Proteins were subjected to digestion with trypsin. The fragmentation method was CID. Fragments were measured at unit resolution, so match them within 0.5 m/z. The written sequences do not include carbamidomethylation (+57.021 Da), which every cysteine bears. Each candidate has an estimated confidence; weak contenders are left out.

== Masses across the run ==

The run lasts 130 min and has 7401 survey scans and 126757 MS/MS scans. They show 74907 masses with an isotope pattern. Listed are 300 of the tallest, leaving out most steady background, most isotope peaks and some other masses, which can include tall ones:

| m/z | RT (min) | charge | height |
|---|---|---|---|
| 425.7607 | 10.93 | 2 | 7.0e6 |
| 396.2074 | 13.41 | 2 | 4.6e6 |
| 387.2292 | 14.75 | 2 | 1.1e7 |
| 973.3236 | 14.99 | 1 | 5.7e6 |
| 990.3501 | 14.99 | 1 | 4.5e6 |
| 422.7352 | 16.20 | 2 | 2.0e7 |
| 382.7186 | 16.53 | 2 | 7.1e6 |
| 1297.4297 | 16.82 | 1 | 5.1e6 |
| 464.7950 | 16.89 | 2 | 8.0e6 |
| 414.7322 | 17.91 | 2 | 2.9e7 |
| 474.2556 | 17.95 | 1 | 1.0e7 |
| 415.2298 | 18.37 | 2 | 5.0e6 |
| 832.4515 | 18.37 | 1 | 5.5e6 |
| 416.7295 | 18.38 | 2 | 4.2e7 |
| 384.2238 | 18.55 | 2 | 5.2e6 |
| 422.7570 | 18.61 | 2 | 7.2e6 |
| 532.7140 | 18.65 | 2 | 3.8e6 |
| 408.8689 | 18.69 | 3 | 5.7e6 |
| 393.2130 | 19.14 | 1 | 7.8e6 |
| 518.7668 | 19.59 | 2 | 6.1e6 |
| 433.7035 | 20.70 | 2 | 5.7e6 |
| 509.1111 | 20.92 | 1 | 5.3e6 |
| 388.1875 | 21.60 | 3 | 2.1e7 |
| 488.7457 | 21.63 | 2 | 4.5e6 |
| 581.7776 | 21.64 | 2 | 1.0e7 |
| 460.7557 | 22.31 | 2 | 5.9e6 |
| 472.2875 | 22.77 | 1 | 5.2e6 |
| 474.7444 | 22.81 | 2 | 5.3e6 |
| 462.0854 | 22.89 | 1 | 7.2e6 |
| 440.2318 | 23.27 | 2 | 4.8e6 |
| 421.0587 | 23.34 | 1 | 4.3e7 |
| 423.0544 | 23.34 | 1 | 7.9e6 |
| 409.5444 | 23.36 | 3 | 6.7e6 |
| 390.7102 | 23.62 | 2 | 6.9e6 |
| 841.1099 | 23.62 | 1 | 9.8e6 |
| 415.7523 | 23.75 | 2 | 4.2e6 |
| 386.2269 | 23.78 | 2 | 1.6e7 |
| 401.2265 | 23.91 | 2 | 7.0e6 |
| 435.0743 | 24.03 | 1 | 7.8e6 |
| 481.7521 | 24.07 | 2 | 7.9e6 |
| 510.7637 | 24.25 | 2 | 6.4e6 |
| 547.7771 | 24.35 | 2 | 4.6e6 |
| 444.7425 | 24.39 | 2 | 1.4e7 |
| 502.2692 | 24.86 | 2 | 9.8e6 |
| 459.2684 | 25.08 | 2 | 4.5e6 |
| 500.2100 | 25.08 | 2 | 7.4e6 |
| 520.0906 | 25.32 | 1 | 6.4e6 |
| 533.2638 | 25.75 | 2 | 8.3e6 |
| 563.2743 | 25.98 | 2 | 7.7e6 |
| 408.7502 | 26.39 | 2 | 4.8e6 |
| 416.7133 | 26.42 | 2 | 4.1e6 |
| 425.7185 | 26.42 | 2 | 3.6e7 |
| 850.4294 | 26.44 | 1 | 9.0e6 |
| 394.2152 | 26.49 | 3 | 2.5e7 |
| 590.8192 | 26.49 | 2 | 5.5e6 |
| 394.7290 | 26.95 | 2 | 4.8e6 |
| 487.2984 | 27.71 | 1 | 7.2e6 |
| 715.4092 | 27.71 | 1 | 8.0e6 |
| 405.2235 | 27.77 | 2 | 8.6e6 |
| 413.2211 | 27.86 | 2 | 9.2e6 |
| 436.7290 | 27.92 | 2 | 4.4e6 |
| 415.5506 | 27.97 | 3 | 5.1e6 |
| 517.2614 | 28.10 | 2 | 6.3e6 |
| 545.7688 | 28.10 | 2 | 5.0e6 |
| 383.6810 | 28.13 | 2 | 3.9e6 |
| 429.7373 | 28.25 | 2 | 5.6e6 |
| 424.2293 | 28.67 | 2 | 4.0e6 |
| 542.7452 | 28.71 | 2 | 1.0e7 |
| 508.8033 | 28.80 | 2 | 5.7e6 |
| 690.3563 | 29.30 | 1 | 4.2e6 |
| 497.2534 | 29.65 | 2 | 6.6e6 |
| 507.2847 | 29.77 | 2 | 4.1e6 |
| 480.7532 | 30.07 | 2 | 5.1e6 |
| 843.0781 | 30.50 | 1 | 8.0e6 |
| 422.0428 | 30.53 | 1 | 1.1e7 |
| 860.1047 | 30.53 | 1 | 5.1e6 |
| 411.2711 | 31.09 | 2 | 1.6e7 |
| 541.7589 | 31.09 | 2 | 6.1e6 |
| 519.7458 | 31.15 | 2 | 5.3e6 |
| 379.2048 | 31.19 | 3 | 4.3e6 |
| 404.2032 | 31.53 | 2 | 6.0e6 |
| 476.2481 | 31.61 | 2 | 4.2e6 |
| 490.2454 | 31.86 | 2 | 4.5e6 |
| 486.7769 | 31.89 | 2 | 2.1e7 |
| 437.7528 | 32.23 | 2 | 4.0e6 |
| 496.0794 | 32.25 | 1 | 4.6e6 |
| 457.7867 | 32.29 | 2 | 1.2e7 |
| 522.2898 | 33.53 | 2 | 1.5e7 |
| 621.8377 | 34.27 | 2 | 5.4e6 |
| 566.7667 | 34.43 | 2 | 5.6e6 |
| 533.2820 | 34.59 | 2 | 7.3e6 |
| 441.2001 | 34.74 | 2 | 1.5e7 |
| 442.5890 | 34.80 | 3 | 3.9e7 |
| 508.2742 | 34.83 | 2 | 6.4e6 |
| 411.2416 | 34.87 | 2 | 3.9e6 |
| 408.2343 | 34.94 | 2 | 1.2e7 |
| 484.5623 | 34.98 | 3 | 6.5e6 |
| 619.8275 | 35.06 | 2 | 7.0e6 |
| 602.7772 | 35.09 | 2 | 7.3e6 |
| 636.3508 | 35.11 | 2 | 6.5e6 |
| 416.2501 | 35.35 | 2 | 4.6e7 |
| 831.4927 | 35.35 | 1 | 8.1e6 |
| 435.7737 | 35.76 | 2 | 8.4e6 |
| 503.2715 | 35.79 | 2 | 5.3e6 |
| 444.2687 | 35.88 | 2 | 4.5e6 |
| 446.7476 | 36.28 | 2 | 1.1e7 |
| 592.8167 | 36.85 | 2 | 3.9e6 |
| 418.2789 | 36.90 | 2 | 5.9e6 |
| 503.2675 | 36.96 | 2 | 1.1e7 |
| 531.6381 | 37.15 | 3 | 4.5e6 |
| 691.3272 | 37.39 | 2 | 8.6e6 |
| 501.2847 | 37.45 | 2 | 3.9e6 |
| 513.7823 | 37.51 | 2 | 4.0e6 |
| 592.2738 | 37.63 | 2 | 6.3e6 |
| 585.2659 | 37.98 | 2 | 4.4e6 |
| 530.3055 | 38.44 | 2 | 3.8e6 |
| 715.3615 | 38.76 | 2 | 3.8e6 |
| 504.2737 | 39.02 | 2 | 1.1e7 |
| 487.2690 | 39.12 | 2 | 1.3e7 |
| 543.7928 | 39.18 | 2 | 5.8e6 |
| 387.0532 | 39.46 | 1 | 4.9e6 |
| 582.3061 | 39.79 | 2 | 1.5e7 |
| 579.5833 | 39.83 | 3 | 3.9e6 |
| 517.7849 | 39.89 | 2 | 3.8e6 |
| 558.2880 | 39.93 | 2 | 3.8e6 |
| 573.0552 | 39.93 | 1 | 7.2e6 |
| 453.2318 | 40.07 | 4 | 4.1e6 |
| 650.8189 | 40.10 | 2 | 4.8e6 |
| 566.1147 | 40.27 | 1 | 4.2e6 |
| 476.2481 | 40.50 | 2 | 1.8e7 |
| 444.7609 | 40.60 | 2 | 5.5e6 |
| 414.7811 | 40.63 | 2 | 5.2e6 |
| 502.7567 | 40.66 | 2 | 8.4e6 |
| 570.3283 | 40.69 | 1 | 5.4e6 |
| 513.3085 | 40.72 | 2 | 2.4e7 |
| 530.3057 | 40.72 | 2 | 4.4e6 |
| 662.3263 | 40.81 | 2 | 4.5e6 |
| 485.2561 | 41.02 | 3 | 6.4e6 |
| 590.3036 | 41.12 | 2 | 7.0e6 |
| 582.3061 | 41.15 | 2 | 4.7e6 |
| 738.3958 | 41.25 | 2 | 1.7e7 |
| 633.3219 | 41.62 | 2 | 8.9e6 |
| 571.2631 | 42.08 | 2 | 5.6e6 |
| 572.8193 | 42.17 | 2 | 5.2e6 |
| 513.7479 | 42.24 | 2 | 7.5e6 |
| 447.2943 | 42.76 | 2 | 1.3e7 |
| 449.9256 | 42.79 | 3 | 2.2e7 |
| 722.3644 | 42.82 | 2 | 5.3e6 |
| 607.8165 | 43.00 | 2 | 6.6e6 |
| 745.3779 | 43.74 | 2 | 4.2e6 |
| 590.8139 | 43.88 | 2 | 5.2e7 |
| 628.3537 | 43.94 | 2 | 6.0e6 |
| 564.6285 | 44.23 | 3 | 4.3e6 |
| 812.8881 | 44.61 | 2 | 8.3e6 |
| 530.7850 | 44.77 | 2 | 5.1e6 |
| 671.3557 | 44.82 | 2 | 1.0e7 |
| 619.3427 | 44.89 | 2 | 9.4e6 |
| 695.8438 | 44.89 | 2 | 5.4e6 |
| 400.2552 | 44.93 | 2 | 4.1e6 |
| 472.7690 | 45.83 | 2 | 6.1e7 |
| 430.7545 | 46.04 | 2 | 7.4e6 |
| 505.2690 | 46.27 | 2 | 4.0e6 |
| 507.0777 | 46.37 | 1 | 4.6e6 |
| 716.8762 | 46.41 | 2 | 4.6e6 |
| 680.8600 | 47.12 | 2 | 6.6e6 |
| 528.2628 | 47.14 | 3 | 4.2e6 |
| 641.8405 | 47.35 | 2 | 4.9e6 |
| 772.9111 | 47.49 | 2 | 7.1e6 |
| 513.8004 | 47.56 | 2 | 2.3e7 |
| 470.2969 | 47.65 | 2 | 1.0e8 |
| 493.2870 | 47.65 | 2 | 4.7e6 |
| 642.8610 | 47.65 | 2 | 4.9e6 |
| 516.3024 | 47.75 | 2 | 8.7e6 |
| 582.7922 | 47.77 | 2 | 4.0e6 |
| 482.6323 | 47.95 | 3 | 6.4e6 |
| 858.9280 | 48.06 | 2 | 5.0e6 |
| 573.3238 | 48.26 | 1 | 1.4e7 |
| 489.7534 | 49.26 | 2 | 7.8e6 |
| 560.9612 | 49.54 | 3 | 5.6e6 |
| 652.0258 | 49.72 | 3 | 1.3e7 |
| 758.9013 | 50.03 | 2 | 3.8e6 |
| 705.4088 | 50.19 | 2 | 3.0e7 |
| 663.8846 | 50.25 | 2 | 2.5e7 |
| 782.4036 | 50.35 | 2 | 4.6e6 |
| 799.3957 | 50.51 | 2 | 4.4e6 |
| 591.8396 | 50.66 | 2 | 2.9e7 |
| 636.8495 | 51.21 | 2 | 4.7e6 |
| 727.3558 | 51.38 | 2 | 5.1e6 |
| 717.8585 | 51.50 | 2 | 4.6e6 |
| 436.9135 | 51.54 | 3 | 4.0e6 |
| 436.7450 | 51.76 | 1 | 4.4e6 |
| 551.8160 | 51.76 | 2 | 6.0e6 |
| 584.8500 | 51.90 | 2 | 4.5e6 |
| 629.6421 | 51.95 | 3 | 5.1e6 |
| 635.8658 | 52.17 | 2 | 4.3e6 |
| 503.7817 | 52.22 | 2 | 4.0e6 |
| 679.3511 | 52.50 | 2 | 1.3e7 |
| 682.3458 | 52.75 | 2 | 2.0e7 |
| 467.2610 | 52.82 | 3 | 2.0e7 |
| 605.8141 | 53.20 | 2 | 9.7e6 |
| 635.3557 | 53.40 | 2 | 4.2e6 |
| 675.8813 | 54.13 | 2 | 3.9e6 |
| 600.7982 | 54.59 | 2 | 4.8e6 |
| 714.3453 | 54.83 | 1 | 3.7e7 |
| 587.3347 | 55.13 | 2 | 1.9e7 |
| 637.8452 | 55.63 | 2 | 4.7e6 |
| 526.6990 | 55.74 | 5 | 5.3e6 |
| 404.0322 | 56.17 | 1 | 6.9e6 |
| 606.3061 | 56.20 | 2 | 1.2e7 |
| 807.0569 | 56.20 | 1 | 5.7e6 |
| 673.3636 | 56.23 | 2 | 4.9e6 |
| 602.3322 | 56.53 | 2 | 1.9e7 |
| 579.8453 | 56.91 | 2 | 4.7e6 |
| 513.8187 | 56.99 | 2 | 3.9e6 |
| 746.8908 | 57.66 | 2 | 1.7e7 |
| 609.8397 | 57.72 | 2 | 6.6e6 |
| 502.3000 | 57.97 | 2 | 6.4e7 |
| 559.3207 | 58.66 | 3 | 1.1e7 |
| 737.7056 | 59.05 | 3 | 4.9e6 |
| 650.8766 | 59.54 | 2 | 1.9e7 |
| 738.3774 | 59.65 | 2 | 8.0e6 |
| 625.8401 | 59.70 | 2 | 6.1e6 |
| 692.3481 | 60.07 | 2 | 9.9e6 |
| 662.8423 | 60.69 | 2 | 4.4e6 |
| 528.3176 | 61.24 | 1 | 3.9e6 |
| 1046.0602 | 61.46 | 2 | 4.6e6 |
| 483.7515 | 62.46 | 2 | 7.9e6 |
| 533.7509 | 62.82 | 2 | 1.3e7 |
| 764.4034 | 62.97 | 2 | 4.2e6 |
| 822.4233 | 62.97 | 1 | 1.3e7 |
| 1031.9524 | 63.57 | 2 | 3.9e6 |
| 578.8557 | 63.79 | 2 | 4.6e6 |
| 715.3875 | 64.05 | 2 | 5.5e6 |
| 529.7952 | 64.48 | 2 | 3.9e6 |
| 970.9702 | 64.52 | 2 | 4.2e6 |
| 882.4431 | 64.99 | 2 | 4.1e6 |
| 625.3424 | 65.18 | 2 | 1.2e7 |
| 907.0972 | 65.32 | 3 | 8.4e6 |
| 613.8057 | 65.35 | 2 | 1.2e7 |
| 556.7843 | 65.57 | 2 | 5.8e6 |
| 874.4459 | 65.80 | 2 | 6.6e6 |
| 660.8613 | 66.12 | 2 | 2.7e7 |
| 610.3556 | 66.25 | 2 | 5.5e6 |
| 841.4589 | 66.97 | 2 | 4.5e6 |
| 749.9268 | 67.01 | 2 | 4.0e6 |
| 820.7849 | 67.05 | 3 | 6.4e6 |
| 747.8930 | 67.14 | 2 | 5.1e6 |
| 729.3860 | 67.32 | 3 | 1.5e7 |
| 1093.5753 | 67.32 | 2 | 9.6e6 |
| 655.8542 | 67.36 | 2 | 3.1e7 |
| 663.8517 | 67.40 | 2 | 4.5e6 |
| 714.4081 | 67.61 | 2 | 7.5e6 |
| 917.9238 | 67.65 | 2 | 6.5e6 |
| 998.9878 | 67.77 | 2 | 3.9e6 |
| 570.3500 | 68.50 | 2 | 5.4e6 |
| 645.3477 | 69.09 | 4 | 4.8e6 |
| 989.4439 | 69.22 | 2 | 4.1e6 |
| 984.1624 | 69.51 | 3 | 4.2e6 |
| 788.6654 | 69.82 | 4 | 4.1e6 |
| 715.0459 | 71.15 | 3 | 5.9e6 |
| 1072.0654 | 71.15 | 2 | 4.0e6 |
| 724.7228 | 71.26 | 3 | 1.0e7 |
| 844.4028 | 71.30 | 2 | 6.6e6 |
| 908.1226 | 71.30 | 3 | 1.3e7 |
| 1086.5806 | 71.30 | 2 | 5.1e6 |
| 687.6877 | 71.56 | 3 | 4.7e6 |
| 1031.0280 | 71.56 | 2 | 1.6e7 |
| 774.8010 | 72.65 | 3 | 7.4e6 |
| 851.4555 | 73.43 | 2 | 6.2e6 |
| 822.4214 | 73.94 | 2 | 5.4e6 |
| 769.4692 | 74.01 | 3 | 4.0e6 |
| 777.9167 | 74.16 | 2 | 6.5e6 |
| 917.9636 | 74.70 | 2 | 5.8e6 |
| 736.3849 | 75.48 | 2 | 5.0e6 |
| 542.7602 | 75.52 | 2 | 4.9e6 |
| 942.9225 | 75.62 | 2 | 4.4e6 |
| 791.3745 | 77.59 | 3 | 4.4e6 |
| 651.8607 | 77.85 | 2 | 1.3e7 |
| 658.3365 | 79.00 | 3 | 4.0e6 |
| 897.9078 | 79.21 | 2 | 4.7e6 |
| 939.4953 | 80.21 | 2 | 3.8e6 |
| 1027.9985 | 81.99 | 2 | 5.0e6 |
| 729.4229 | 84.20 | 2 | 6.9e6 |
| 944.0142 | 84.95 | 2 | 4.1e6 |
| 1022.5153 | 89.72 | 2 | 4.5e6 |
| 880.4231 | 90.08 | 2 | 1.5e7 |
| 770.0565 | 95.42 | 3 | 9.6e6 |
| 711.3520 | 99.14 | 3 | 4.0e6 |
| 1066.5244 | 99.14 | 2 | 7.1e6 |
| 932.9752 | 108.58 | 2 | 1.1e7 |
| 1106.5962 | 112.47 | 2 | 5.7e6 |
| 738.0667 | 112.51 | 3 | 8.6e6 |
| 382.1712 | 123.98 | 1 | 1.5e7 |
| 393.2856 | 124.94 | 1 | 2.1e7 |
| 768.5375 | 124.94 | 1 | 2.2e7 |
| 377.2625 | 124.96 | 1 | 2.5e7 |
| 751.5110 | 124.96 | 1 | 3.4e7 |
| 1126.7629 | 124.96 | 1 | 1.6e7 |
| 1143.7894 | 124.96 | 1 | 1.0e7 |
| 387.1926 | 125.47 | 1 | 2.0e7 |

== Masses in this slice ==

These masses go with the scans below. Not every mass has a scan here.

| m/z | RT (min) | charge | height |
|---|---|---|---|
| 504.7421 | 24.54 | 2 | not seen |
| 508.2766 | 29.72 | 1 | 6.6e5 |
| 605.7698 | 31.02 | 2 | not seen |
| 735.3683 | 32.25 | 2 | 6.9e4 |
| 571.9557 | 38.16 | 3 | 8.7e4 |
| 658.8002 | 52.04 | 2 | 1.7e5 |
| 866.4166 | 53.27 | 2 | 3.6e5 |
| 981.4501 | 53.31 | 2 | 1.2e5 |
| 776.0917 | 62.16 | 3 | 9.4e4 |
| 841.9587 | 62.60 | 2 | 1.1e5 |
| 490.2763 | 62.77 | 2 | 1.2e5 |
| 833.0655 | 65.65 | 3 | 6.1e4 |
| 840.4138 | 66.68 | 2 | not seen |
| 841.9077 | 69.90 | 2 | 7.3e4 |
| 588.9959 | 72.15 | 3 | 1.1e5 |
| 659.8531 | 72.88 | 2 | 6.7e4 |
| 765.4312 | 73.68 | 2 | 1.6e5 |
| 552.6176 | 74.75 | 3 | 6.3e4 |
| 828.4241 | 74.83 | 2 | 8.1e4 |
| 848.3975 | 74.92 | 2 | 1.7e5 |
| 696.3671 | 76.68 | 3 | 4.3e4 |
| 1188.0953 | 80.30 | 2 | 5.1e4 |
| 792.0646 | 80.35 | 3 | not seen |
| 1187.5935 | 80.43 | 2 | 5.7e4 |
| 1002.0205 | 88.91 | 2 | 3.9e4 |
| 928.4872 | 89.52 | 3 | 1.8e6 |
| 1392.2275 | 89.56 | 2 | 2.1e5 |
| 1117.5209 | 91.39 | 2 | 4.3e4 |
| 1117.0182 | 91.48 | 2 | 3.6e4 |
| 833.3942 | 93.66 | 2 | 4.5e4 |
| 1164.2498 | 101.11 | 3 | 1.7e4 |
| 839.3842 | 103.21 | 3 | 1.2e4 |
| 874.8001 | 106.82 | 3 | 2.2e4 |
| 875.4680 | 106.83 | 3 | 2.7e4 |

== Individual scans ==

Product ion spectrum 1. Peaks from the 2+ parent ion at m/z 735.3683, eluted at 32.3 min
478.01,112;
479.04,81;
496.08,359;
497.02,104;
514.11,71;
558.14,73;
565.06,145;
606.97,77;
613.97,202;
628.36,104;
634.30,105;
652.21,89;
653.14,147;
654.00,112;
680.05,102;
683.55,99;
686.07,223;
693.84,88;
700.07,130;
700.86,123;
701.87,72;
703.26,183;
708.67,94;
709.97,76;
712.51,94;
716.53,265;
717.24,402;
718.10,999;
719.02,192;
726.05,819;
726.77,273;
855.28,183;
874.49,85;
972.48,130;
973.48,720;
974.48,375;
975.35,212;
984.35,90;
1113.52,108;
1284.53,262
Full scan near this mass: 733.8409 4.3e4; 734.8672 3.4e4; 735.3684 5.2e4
Peptide: EIIEENLAHGSEK at M+1
Confidence: 50%
Matched peaks: 613.97 [y11++ or b5+]; 628.36 [y6+]; 726.05 [prec-H2O++]; 855.28 [y8+]; 984.35 [y9+]; 1113.52 [y10+]

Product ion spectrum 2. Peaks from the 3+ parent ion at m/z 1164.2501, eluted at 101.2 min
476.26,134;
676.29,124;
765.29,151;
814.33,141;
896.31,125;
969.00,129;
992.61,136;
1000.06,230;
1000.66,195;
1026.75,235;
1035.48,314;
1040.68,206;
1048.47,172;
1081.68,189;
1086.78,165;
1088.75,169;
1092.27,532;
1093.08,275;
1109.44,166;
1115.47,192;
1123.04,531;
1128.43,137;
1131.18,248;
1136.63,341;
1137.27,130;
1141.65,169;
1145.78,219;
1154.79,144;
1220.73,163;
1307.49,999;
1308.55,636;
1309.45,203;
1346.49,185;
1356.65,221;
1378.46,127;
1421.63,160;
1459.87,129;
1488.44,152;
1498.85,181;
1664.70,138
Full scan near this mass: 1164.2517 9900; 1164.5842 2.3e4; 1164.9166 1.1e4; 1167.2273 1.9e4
Peptide: VLMGPPGLDYISLGLVDEEAIPEYELTVEDGR at M+1
Confidence: 60%
Matched peaks: 476.26 [y4+]; 676.29 [y6+]; 765.29 [b8+]; 1000.06 [b19++]; 1026.75 [b20-H2O++]; 1035.48 [b20++]; 1081.68 [y9+]; 1092.27 [b21++]; 1307.49 [y11+]; 1308.55 [y11+ iso1]; 1356.65 [b13+]; 1498.85 [b28-H2O++ or a15+]

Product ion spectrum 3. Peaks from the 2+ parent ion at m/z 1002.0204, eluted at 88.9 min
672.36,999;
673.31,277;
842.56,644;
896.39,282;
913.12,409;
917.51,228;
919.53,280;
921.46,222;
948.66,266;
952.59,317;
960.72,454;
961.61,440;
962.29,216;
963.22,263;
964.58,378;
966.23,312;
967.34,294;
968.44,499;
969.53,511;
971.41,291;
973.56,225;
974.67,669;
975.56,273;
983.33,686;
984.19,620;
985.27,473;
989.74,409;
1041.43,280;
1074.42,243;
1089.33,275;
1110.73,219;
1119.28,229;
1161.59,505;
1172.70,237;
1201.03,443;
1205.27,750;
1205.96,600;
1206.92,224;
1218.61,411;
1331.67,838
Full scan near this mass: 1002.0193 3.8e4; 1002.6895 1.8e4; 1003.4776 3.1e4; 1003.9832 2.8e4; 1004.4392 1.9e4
Peptide: NFLLETLEEELPEGTIR
Confidence: 35%
Matched peaks: 672.36 [y6+]; 673.31 [y6+ iso1]; 1089.33 [b9+]; 1172.70 [y10+]; 1218.61 [b10+]; 1331.67 [b11+]

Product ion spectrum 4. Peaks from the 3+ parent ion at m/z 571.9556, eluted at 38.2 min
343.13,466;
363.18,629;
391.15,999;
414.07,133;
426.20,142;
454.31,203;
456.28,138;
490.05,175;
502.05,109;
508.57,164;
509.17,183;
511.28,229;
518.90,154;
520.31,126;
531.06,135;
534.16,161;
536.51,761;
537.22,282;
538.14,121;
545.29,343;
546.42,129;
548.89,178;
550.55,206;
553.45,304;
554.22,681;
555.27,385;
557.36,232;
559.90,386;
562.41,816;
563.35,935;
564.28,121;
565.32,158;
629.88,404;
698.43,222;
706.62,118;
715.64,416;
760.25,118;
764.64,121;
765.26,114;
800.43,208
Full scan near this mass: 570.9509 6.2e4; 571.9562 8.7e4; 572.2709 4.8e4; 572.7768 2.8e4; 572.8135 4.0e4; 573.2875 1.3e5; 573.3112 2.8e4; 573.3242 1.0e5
Peptide: GGAVEKDDDEEIIPVK
Confidence: 90%
Matched peaks: 343.13 [y3+]; 414.07 [b5+]; 456.28 [y4+]; 509.17 [b10++]; 534.16 [y14+++]; 629.88 [b12++]; 698.43 [y6+]; 715.64 [y12++]; 765.26 [y13++]; 800.43 [y14++]

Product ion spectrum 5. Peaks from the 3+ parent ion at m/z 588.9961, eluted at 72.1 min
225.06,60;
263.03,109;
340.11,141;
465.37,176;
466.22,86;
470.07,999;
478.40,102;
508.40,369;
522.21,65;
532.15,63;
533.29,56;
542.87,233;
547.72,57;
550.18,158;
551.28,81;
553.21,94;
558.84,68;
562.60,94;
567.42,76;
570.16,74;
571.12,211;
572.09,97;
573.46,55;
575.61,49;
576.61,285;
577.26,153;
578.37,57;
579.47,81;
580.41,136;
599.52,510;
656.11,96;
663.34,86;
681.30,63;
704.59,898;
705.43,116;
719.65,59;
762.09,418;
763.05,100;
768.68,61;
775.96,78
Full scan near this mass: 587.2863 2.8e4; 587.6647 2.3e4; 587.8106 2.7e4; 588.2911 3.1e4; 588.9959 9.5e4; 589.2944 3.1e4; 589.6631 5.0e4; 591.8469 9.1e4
Peptide: ELDPILETISGTVHIK
Confidence: 90%
Matched peaks: 225.06 [b2-H2O+]; 340.11 [b3-H2O+]; 470.07 [y13+++]; 478.40 [y9++ or y4-H2O+]; 508.40 [y14+++]; 542.87 [y10++]; 580.41 [y5-NH3+]; 599.52 [y11++]; 656.11 [y12++]; 663.34 [b6-H2O+]; 681.30 [b6+]; 704.59 [y13++]; 762.09 [y14++]

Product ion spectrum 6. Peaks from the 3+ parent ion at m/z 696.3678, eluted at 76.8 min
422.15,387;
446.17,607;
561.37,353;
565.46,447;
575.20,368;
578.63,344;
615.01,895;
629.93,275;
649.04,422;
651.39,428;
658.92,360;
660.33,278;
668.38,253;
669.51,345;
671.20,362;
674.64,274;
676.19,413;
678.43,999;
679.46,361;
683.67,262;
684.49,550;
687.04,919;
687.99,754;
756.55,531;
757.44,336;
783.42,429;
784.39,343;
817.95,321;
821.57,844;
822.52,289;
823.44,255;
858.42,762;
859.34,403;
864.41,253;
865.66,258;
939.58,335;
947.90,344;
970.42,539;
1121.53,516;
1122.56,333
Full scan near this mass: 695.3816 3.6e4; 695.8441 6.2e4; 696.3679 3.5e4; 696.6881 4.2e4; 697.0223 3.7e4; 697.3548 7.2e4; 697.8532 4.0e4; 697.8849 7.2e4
Peptide: VVGGEMTAIPGISDAIEGTIR at M+1
Confidence: 90%
Matched peaks: 446.17 [y4+]; 575.20 [y5+]; 615.01 [y12++]; 671.20 [y13++]; 756.55 [b16++]; 858.42 [b9+]; 859.34 [b9+ iso1]

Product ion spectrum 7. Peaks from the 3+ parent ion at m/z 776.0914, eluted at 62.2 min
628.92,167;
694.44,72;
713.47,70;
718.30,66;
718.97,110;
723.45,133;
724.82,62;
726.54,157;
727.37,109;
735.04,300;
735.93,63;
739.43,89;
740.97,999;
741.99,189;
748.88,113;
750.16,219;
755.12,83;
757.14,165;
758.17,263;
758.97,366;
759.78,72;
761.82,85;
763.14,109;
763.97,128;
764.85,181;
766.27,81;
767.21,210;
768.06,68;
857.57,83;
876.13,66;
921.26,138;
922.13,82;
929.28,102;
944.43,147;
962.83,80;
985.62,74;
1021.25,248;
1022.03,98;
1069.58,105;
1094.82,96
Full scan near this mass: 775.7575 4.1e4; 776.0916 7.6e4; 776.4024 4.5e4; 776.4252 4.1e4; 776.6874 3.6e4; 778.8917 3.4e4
Peptide: HFALFQIPDPSKPSGTVASVVK at M+1
Confidence: 90%
Matched peaks: 628.92 [y13++]; 735.04 [y15++]; 857.57 [b7+]; 929.28 [y18++]; 944.43 [y10+]; 985.62 [y19++]; 1021.25 [y20++]; 1069.58 [b9+]; 1094.82 [y21++]

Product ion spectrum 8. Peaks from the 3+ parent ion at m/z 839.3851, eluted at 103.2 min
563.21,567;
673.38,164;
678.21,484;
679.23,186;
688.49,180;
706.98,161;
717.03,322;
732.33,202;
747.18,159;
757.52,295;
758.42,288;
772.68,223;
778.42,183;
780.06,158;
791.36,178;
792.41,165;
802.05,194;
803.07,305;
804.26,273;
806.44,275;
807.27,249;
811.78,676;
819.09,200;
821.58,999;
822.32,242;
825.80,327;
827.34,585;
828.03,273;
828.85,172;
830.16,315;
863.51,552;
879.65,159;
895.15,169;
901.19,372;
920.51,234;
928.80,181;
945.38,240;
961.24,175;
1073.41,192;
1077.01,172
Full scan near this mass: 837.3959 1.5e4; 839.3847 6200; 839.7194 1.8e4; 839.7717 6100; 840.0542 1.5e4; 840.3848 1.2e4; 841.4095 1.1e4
Peptide: CDPAPFYLFDEIDAALDPQYR
Confidence: 60%
Matched peaks: 563.21 [y4+]; 678.21 [y5+ or b11++]; 791.36 [y6+]; 819.09 [b14-H2O++]; 828.03 [b14++]; 863.51 [b15++]

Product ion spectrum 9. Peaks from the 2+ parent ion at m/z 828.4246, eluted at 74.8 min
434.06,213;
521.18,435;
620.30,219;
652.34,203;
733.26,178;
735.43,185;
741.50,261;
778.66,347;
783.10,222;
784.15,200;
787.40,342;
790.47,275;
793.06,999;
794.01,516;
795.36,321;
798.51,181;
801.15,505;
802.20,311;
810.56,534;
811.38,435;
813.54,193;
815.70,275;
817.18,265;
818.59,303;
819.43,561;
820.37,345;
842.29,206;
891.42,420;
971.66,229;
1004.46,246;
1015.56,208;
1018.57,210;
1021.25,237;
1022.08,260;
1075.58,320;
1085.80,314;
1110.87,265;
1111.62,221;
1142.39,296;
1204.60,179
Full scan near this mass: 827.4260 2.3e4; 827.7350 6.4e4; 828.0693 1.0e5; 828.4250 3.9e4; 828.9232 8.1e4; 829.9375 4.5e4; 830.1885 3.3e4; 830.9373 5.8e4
Peptide: YFAAQALASLVSN(+0.98)GSR
Confidence: 95%
Matched peaks: 434.06 [y4+]; 521.18 [y5+]; 620.30 [y6+]; 652.34 [b6+]; 733.26 [y7+]; 819.43 [prec-H2O++]; 820.37 [y8+]; 891.42 [y9+]; 1004.46 [y10+]; 1018.57 [b10-H2O+]; 1075.58 [y11+]; 1204.60 [b12-H2O+]

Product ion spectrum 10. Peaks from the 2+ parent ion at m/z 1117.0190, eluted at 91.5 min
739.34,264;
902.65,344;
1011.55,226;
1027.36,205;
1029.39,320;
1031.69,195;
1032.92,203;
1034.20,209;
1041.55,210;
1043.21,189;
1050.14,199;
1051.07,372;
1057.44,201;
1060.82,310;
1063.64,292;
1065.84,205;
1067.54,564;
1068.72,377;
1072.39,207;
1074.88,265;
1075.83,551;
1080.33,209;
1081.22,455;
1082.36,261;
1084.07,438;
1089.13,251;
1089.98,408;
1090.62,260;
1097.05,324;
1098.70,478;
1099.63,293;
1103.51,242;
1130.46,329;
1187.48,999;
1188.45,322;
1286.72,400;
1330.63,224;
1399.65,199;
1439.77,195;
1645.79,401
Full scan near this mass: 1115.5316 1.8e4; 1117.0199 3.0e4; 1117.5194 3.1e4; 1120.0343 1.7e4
Peptide: GDNSTIDMLVGDIYGGLDYSK
Confidence: 90%
Matched peaks: 739.34 [y7+]; 902.65 [y8+]; 1103.51 [b11+]; 1130.46 [y10+]; 1187.48 [y11+]; 1188.45 [y11+ iso1]; 1286.72 [y12+]; 1399.65 [y13+]; 1645.79 [y15+]

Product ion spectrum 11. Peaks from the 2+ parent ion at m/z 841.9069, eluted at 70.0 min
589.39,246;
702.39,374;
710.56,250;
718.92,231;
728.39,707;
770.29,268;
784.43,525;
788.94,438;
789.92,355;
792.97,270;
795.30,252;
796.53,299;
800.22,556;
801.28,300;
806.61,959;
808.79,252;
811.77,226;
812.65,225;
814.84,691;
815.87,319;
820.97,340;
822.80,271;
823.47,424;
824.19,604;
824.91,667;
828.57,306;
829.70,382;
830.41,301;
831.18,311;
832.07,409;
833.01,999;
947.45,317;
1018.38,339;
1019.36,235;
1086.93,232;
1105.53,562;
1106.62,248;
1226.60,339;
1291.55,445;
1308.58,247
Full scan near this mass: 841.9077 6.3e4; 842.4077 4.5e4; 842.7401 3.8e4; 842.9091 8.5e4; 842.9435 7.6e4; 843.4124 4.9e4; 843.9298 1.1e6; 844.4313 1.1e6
Peptide: YVEWSANMLDVEVK
Confidence: 99%
Matched peaks: 589.39 [y5+]; 702.39 [y6+]; 833.01 [prec-H2O++]; 947.45 [y8+]; 1018.38 [y9+]; 1019.36 [y9+ iso1]; 1105.53 [y10+]; 1106.62 [y10+ iso1]; 1291.55 [y11+]; 1308.58 [b11+]

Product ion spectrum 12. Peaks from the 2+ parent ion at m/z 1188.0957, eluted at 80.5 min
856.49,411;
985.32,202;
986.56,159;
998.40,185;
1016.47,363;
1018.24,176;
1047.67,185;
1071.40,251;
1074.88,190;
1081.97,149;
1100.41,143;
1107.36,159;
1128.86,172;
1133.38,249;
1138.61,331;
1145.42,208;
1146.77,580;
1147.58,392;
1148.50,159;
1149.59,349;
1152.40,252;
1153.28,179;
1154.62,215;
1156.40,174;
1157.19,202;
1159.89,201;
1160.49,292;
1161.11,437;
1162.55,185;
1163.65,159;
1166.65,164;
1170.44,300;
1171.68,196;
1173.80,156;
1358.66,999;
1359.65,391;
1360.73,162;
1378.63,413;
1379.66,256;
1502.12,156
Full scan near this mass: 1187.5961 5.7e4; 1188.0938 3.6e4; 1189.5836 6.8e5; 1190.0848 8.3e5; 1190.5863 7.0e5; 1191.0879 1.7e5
Peptide: IDAWNSDTLPIYEPGLDEVVK at M+1
Confidence: 60%
Matched peaks: 856.49 [y8+]; 985.32 [y9+]; 998.40 [b9-H2O+]; 1016.47 [b9+]; 1358.66 [y12+]; 1359.65 [y12+ iso1]

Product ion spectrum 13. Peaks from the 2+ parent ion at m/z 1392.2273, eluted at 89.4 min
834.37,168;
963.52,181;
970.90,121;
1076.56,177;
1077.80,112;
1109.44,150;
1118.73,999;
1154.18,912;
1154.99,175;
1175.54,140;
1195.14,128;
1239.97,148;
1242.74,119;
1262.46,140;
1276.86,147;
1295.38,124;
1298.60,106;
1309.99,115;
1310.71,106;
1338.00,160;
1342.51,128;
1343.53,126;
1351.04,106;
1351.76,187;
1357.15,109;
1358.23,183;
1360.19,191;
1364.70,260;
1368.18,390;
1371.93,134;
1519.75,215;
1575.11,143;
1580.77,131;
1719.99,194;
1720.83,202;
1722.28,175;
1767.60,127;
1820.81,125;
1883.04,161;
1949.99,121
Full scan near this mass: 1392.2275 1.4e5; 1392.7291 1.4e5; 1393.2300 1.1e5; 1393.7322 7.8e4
Peptide: ISYIAPAGQYSLQDTVLELEFQGIK
Confidence: 90%
Matched peaks: 834.37 [y7+]; 963.52 [y8+]; 1076.56 [y9+]; 1118.73 [y20++]; 1154.18 [y21++]; 1175.54 [y10+]; 1276.86 [y11+]; 1364.70 [a13+]; 1519.75 [y13+]; 1580.77 [a15+]; 1719.99 [y15+]; 1720.83 [y15+ iso1]; 1820.81 [b17+]; 1883.04 [y16+]; 1949.99 [b18+]

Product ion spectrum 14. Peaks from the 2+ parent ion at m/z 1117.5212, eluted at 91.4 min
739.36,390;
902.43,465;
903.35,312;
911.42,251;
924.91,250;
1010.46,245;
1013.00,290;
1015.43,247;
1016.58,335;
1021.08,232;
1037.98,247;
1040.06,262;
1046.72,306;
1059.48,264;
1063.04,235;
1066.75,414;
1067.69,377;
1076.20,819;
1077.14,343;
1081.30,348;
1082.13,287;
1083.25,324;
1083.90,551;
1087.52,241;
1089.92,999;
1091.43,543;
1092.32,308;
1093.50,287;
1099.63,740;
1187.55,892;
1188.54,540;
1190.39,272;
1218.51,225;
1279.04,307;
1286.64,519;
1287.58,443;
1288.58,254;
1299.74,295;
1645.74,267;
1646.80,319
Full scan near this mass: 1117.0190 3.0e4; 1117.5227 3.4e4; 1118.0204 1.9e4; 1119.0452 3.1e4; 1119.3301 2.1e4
Peptide: GDNSTIDMLVGDIYGGLDYSK at M+1
Confidence: 90%
Matched peaks: 739.36 [y7+]; 902.43 [y8+]; 903.35 [y8+ iso1]; 1015.43 [y9+]; 1187.55 [y11+]; 1188.54 [y11+ iso1]; 1218.51 [b12+]; 1286.64 [y12+]; 1287.58 [y12+ iso1]; 1645.74 [y15+]; 1646.80 [y15+ iso1]

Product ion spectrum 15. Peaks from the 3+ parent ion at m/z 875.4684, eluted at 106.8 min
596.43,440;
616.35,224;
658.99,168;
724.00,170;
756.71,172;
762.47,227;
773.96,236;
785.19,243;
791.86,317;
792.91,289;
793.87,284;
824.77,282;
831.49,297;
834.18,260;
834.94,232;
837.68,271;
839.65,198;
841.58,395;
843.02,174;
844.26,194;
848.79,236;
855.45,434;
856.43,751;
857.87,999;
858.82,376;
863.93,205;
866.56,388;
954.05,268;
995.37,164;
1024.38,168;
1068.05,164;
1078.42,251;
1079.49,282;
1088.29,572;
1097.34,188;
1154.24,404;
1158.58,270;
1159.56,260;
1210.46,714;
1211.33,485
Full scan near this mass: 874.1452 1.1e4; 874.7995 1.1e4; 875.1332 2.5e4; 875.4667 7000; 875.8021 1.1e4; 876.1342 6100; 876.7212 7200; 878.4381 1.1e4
Peptide: LQTVDSLSAYLSSVQEDVASVIIGK at M+2
Confidence: 50%
Matched peaks: 616.35 [y6+]; 724.00 [b14-H2O++]; 844.26 [b8+]; 1078.42 [b10+]; 1088.29 [b21-H2O++]; 1097.34 [b21++]; 1158.58 [y11+]; 1210.46 [b23++]

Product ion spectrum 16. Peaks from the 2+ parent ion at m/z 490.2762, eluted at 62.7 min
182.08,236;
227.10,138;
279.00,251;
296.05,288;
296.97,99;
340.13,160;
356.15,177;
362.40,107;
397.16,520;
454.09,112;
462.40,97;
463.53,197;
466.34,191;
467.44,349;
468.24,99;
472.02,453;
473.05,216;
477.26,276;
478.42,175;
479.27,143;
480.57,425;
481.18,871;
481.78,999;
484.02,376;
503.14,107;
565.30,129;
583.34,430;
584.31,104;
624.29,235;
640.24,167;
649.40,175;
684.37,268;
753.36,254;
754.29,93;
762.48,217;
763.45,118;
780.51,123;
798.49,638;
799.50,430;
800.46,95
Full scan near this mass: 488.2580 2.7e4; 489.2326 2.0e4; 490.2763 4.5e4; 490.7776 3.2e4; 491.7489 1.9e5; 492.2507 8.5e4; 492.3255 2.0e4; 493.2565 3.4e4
Peptide: ILLGSVTNY
Confidence: 99%
Matched peaks: 182.08 [y1+]; 227.10 [b2+]; 296.05 [y2+]; 340.13 [b3+]; 397.16 [y3+]; 466.34 [b5-H2O+]; 481.18 [prec-H2O++]; 565.30 [b6-H2O+]; 583.34 [b6+ or y5+]; 640.24 [y6+]; 684.37 [b7+]; 753.36 [y7+]; 754.29 [y7+ iso1]; 780.51 [b8-H2O+]; 798.49 [b8+]

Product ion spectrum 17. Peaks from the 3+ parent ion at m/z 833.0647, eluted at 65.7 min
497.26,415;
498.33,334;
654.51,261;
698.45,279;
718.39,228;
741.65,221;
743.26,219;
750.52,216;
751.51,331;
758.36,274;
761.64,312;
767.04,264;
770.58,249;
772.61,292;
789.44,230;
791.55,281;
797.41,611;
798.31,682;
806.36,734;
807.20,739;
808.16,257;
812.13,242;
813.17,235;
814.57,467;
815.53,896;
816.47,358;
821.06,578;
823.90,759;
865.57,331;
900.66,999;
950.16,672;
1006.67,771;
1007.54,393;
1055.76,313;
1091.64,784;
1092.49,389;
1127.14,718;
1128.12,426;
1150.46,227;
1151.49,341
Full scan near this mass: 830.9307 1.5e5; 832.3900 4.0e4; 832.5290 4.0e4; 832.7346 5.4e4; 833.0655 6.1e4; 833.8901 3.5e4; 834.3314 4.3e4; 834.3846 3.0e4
Peptide: NEAGLLVADMSSNFCSKPVDVSR at M+1
Confidence: 85%
Matched peaks: 654.51 [y6-H2O+ or y11++]; 698.45 [y12++]; 741.65 [y13++]; 750.52 [b8-H2O+]; 807.20 [y14++]; 900.66 [y16++]; 950.16 [y17++]; 1006.67 [y18++]; 1091.64 [y20++]; 1127.14 [y21++]

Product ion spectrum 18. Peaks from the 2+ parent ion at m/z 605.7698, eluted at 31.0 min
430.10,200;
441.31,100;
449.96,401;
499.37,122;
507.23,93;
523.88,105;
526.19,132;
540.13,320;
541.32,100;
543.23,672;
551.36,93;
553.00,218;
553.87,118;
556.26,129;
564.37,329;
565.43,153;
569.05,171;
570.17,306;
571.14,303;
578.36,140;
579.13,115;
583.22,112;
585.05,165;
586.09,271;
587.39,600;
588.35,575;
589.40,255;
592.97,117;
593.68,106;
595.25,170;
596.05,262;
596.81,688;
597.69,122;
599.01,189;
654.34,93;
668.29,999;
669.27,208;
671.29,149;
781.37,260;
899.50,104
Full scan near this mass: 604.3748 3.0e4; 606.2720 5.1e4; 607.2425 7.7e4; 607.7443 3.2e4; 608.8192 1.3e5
Peptide: DNEAIGASYDR
Confidence: 90%
Matched peaks: 430.10 [b4+]; 526.19 [b5-NH3+]; 540.13 [y4+]; 541.32 [y4+ iso1]; 543.23 [b5+]; 583.22 [b6-NH3+]; 596.81 [prec-H2O++]; 668.29 [y6+]; 669.27 [y6+ iso1]; 671.29 [b7+]; 781.37 [y7+]

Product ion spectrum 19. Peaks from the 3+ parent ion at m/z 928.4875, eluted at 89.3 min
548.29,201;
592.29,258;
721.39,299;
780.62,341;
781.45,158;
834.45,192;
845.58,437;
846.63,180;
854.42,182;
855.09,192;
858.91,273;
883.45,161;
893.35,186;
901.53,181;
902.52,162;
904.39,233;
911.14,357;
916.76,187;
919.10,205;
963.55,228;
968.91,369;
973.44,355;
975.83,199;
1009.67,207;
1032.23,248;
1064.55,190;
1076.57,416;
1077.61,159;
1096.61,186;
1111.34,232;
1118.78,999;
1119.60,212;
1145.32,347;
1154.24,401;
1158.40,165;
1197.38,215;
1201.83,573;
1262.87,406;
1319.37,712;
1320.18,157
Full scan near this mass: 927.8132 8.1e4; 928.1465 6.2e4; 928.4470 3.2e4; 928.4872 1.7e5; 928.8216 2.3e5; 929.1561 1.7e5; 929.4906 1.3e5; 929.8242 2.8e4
Same neutral mass as scan 13, in a different charge state and at about the same time. Shared peaks include scan 13's y7+, y8+, y9+, y20++ and y21++.
Peptide: ISYIAPAGQYSLQDTVLELEFQGIK
Confidence: 90%
Matched peaks: 548.29 [b5+]; 592.29 [y5+]; 721.39 [y6+]; 834.45 [y7+]; 845.58 [b16-H2O++]; 854.42 [b16++]; 883.45 [b9-H2O+]; 901.53 [b9+]; 911.14 [b17++]; 963.55 [y8+]; 975.83 [b18++]; 1032.23 [b19++]; 1064.55 [b10+]; 1076.57 [y9+]; 1077.61 [y9+ iso1]; 1096.61 [b20++]; 1118.78 [y20++]; 1154.24 [y21++]; 1262.87 [b23++]; 1319.37 [b24++]

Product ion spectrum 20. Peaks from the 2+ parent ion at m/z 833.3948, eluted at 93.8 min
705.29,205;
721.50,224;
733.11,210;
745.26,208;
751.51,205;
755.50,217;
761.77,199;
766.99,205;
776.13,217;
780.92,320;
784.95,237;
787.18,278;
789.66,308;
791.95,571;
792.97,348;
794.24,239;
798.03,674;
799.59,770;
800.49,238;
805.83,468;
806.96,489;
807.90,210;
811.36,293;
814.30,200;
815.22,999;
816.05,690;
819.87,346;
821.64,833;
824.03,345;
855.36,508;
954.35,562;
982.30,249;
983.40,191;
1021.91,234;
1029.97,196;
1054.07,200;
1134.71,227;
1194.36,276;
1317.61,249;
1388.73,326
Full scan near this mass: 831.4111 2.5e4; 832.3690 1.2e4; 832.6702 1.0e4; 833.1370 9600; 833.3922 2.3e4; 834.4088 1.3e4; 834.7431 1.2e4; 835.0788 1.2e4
Peptide: NYFSSLVDFMISDK
Confidence: 90%
Matched peaks: 811.36 [b7+]; 824.03 [prec-H2O++]; 855.36 [y7+]; 954.35 [y8+]; 1317.61 [b11+]; 1388.73 [y12+]

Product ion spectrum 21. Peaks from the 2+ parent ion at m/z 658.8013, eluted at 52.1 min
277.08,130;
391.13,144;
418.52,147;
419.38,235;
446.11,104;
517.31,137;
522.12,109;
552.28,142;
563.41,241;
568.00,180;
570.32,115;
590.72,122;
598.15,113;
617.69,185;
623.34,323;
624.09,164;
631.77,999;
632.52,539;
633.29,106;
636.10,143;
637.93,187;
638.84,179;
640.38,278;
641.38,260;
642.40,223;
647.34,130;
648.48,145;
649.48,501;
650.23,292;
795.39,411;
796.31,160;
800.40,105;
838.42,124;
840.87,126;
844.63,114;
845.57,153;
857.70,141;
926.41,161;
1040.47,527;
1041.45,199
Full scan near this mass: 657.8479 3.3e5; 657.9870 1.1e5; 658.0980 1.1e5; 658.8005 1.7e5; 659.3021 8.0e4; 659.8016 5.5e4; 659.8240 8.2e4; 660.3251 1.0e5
Peptide: FENMYDQLTR
Confidence: 99%
Matched peaks: 277.08 [b2+]; 391.13 [b3+]; 517.31 [y4+]; 522.12 [b4+]; 649.48 [prec-H2O++]; 795.39 [y6+]; 796.31 [y6+ iso1]; 800.40 [b6+]; 926.41 [y7+]; 1040.47 [y8+]

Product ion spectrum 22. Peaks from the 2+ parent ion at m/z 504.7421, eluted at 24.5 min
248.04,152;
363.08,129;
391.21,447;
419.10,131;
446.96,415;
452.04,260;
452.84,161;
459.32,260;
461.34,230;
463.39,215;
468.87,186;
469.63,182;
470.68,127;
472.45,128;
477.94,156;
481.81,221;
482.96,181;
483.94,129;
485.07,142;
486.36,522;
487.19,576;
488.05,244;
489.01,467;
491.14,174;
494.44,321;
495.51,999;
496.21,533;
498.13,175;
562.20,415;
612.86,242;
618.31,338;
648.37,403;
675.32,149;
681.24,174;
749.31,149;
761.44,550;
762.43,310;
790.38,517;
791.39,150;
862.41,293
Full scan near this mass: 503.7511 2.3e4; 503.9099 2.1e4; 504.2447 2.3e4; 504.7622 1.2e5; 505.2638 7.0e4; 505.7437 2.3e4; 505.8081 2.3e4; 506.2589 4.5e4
Peptide: SMDIAQSTR
Confidence: 95%
Matched peaks: 363.08 [y3+]; 446.96 [b4+]; 461.34 [y8++]; 491.14 [y4+]; 495.51 [prec-H2O++]; 562.20 [y5+]; 675.32 [y6+]; 790.38 [y7+]; 791.39 [y7+ iso1]

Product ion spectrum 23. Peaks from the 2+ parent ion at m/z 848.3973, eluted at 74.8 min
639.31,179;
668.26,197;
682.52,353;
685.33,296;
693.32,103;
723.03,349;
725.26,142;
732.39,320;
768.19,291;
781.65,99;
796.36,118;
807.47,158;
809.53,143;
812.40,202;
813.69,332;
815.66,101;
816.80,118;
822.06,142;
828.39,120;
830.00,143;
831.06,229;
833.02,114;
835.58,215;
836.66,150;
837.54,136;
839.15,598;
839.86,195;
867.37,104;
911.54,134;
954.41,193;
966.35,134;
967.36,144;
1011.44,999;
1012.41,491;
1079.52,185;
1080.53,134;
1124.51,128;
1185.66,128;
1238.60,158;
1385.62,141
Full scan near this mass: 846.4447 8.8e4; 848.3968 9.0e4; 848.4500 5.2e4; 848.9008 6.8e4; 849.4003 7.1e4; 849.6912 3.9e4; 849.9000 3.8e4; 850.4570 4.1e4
Peptide: YFFNIGSVESFEEK
Confidence: 99%
Matched peaks: 639.31 [y5+]; 668.26 [b5-NH3+]; 685.33 [b5+]; 693.32 [y12++]; 725.26 [b6-NH3+]; 768.19 [y6+]; 812.40 [b7-NH3+]; 839.15 [prec-H2O++]; 867.37 [y7+]; 954.41 [y8+]; 1011.44 [y9+]; 1012.41 [y9+ iso1]; 1124.51 [y10+]; 1238.60 [y11+]; 1385.62 [y12+]

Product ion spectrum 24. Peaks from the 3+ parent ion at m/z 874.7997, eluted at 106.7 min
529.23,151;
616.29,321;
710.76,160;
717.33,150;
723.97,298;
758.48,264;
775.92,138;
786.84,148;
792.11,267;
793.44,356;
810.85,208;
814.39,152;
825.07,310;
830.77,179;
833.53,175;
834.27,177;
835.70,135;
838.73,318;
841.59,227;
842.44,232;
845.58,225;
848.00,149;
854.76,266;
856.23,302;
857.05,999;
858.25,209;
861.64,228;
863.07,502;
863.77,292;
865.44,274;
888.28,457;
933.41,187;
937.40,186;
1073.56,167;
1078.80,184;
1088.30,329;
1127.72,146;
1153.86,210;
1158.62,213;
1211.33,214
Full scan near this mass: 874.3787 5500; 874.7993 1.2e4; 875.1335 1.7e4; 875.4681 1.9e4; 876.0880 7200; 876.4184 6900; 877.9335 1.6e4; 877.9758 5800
Peptide: LQTVDSLSAYLSSVQEDVASVIIGK
Confidence: 90%
Matched peaks: 529.23 [y5+]; 616.29 [y6+]; 723.97 [b14-H2O++]; 854.76 [y16++]; 861.64 [b16++]; 933.41 [y18++]; 1088.30 [b21-H2O++]; 1153.86 [b22++]; 1158.62 [y11+]

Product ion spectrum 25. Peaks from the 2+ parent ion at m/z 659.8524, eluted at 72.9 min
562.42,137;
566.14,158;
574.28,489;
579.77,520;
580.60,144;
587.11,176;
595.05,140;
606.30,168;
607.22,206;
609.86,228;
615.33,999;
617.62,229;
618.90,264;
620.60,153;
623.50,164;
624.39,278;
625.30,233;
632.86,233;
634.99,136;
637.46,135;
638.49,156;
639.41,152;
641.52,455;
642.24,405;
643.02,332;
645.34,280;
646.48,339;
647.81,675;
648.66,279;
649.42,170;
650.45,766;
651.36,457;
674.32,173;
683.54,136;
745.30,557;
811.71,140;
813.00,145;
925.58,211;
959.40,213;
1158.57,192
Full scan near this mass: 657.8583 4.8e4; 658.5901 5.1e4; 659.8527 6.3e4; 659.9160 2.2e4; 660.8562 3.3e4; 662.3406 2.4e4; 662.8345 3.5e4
Peptide: FVIDVAGSQLGAAA
Confidence: 90%
Matched peaks: 574.28 [b5+]; 645.34 [b6+]; 674.32 [y8+]; 745.30 [y9+]; 959.40 [y11+]; 1158.57 [b12+]

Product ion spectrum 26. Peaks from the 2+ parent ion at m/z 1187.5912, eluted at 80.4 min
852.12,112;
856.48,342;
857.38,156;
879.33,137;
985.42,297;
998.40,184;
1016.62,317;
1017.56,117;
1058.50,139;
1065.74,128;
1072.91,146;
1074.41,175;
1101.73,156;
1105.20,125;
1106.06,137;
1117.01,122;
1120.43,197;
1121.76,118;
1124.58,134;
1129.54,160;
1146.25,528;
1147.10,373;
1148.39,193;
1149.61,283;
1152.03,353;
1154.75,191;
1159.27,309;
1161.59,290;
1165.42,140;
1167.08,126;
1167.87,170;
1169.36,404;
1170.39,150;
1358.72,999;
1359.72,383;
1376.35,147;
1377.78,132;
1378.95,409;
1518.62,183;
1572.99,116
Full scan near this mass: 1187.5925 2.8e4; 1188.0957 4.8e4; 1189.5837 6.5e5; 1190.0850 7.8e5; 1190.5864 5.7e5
Peptide: IDAWNSDTLPIYEPGLDEVVK
Confidence: 90%
Matched peaks: 856.48 [y8+]; 857.38 [y8+ iso1]; 985.42 [y9+]; 998.40 [b9-H2O+]; 1016.62 [b9+]; 1017.56 [b9+ iso1]; 1148.39 [y10+]; 1358.72 [y12+]; 1359.72 [y12+ iso1]; 1518.62 [b13+]; 1572.99 [y14+]

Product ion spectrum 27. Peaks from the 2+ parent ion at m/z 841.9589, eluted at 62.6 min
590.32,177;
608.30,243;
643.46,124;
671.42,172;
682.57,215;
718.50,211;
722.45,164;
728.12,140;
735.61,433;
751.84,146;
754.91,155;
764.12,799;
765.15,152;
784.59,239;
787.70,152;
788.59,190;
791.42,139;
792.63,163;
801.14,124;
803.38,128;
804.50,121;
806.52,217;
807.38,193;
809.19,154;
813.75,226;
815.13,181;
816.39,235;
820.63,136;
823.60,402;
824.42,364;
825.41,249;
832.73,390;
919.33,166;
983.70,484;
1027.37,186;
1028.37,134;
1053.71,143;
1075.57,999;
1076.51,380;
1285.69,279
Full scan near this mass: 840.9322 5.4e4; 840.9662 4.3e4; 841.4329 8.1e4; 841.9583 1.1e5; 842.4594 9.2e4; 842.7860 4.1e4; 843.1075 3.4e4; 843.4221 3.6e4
Peptide: GVGPSPIPVDQFTLQK
Confidence: 90%
Matched peaks: 590.32 [b7-H2O+]; 608.30 [b7+]; 643.46 [y11++]; 735.61 [y13++]; 764.12 [y14++]; 832.73 [prec-H2O++]; 919.33 [b10+]; 1075.57 [y9+]; 1076.51 [y9+ iso1]; 1285.69 [y11+]

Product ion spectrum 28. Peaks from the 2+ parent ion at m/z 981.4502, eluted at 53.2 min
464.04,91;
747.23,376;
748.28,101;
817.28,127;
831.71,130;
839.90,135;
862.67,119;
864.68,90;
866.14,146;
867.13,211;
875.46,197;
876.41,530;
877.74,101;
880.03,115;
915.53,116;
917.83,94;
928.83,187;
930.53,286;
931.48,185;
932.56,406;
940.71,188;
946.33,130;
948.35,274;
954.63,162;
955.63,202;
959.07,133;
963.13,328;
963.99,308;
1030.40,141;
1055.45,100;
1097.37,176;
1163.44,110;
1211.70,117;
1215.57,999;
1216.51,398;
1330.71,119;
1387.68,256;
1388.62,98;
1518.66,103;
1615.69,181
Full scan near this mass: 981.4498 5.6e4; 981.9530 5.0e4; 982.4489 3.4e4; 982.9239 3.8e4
Peptide: VLACMGDPDADADNAVLSK
Confidence: 99%
Matched peaks: 747.23 [b7+]; 748.28 [b7+ iso1]; 839.90 [y16++]; 875.46 [y17++]; 915.53 [y9-NH3+]; 932.56 [y9+]; 1030.40 [b10+]; 1215.57 [y12+]; 1330.71 [y13+]; 1387.68 [y14+]; 1388.62 [y14+ iso1]; 1518.66 [y15+]; 1615.69 [b16+]

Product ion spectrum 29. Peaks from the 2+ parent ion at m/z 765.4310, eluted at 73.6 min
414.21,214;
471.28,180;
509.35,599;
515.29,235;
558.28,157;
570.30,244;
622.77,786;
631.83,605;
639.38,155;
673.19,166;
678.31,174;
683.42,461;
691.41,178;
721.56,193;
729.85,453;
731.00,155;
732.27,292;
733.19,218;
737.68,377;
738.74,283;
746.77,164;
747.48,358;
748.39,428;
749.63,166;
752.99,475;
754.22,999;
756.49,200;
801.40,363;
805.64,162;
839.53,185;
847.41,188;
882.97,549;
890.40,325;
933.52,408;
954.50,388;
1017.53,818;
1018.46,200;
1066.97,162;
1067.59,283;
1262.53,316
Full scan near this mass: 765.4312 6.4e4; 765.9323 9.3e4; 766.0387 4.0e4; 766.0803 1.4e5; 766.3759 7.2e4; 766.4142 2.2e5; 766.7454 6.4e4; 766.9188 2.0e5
Peptide: EYGLIDGVIVNPLK
Confidence: 99%
Matched peaks: 471.28 [y4+]; 558.28 [b5-H2O+]; 570.30 [y5+]; 673.19 [b6-H2O+]; 683.42 [y6+]; 691.41 [b6+]; 748.39 [b7+]; 756.49 [prec-H2O++]; 839.53 [y8+]; 847.41 [b8+]; 954.50 [y9+]; 1067.59 [y10+]

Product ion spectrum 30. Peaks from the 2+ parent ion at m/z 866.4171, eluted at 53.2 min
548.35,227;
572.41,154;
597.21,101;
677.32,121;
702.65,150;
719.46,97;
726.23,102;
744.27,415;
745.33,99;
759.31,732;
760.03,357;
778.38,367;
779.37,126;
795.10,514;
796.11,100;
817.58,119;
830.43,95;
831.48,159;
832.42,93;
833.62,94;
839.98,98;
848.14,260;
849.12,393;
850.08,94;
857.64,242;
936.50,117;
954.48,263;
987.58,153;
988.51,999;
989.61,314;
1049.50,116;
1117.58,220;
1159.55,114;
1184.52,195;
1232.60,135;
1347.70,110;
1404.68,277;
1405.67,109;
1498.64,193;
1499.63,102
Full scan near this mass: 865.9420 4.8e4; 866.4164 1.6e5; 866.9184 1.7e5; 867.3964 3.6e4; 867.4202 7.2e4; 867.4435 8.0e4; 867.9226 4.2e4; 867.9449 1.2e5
Peptide: DVLGDDEPITESNISK
Confidence: 99%
Matched peaks: 548.35 [y5+]; 597.21 [b6-H2O+]; 677.32 [y6+]; 726.23 [b7-H2O+]; 744.27 [b7+]; 745.33 [b7+ iso1]; 759.31 [y14++]; 778.38 [y7+]; 779.37 [y7+ iso1]; 857.64 [prec-H2O++]; 936.50 [b9-H2O+]; 954.48 [b9+]; 988.51 [y9+]; 989.61 [y9+ iso1]; 1117.58 [y10+]; 1184.52 [b11+]; 1232.60 [y11+]; 1347.70 [y12+]; 1404.68 [y13+]; 1405.67 [y13+ iso1]; 1498.64 [b14+]; 1499.63 [b14+ iso1]

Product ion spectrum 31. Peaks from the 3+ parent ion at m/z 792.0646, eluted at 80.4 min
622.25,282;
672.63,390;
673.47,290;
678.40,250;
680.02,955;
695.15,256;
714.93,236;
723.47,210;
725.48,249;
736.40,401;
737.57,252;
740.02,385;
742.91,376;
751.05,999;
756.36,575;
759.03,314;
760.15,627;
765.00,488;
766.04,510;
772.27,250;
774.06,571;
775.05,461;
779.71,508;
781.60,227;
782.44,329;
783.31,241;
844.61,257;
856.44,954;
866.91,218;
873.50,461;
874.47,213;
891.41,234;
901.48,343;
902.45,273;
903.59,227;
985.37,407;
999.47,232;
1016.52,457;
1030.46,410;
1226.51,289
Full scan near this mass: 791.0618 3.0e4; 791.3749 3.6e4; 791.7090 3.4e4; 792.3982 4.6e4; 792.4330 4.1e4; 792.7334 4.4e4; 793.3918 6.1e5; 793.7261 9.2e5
Same neutral mass as scan 26, at another charge and at about the same time. The peaks in common include that scan's b9+, y8+ and y9+.
Peptide: IDAWNSDTLPIYEPGLDEVVK
Confidence: 90%
Matched peaks: 622.25 [y11-H2O++]; 680.02 [y12++]; 695.15 [b12++]; 736.40 [y13++]; 760.15 [b13++]; 844.61 [y15++]; 856.44 [y8+]; 985.37 [y9+]; 999.47 [b9-NH3+]; 1016.52 [b9+]; 1226.51 [b11+]

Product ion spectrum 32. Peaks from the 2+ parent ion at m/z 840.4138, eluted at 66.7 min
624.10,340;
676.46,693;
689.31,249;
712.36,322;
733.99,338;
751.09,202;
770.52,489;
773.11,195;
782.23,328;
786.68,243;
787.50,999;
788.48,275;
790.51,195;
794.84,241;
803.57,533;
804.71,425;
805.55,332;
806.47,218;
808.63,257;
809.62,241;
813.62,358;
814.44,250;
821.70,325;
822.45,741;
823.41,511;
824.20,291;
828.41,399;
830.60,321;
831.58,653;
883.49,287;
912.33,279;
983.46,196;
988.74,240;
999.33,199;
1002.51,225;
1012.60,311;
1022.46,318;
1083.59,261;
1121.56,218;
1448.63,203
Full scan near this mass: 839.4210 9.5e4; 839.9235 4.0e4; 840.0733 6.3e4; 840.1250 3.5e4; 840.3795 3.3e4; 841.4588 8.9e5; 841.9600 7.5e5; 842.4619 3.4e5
Peptide: NTETLVADFGESAIGR
Confidence: 90%
Matched peaks: 689.31 [y7+]; 712.36 [b7-NH3+]; 831.58 [prec-H2O++]; 1022.46 [y10+]; 1121.56 [y11+]; 1448.63 [b14+]

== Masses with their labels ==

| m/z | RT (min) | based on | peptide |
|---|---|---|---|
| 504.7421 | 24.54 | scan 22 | SMDIAQSTR |
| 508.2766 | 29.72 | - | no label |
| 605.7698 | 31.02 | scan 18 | DNEAIGASYDR |
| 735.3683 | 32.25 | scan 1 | EIIEENLAHGSEK at M+1 (uncertain) |
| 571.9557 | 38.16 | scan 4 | GGAVEKDDDEEIIPVK |
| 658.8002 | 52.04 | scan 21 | FENMYDQLTR |
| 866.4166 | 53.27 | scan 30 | DVLGDDEPITESNISK |
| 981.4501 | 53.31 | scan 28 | VLACMGDPDADADNAVLSK |
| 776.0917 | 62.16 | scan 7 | HFALFQIPDPSKPSGTVASVVK at M+1 |
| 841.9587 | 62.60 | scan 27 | GVGPSPIPVDQFTLQK |
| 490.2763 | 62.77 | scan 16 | ILLGSVTNY |
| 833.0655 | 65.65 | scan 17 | NEAGLLVADMSSNFCSKPVDVSR at M+1 |
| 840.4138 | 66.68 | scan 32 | NTETLVADFGESAIGR |
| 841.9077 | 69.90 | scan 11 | YVEWSANMLDVEVK |
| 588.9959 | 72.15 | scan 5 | ELDPILETISGTVHIK |
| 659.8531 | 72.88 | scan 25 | FVIDVAGSQLGAAA |
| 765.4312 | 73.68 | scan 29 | EYGLIDGVIVNPLK |
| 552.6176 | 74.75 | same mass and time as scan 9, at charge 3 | YFAAQALASLVSN(+0.98)GSR |
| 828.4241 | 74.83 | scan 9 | YFAAQALASLVSN(+0.98)GSR |
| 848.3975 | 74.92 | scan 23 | YFFNIGSVESFEEK |
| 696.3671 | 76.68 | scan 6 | VVGGEMTAIPGISDAIEGTIR at M+1 |
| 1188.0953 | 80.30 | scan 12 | IDAWNSDTLPIYEPGLDEVVK at M+1 (uncertain) |
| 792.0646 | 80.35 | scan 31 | IDAWNSDTLPIYEPGLDEVVK |
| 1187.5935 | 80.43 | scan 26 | IDAWNSDTLPIYEPGLDEVVK |
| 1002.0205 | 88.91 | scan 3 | NFLLETLEEELPEGTIR (only a guess) |
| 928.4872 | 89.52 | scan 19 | ISYIAPAGQYSLQDTVLELEFQGIK |
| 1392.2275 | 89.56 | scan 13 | ISYIAPAGQYSLQDTVLELEFQGIK |
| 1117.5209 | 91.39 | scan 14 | GDNSTIDMLVGDIYGGLDYSK at M+1 |
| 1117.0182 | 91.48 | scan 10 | GDNSTIDMLVGDIYGGLDYSK |
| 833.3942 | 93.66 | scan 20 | NYFSSLVDFMISDK |
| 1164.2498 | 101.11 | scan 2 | VLMGPPGLDYISLGLVDEEAIPEYELTVEDGR at M+1 (uncertain) |
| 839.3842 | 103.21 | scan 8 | CDPAPFYLFDEIDAALDPQYR (uncertain) |
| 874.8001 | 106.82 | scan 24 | LQTVDSLSAYLSSVQEDVASVIIGK |
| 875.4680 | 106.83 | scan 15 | LQTVDSLSAYLSSVQEDVASVIIGK at M+2 (only a guess) |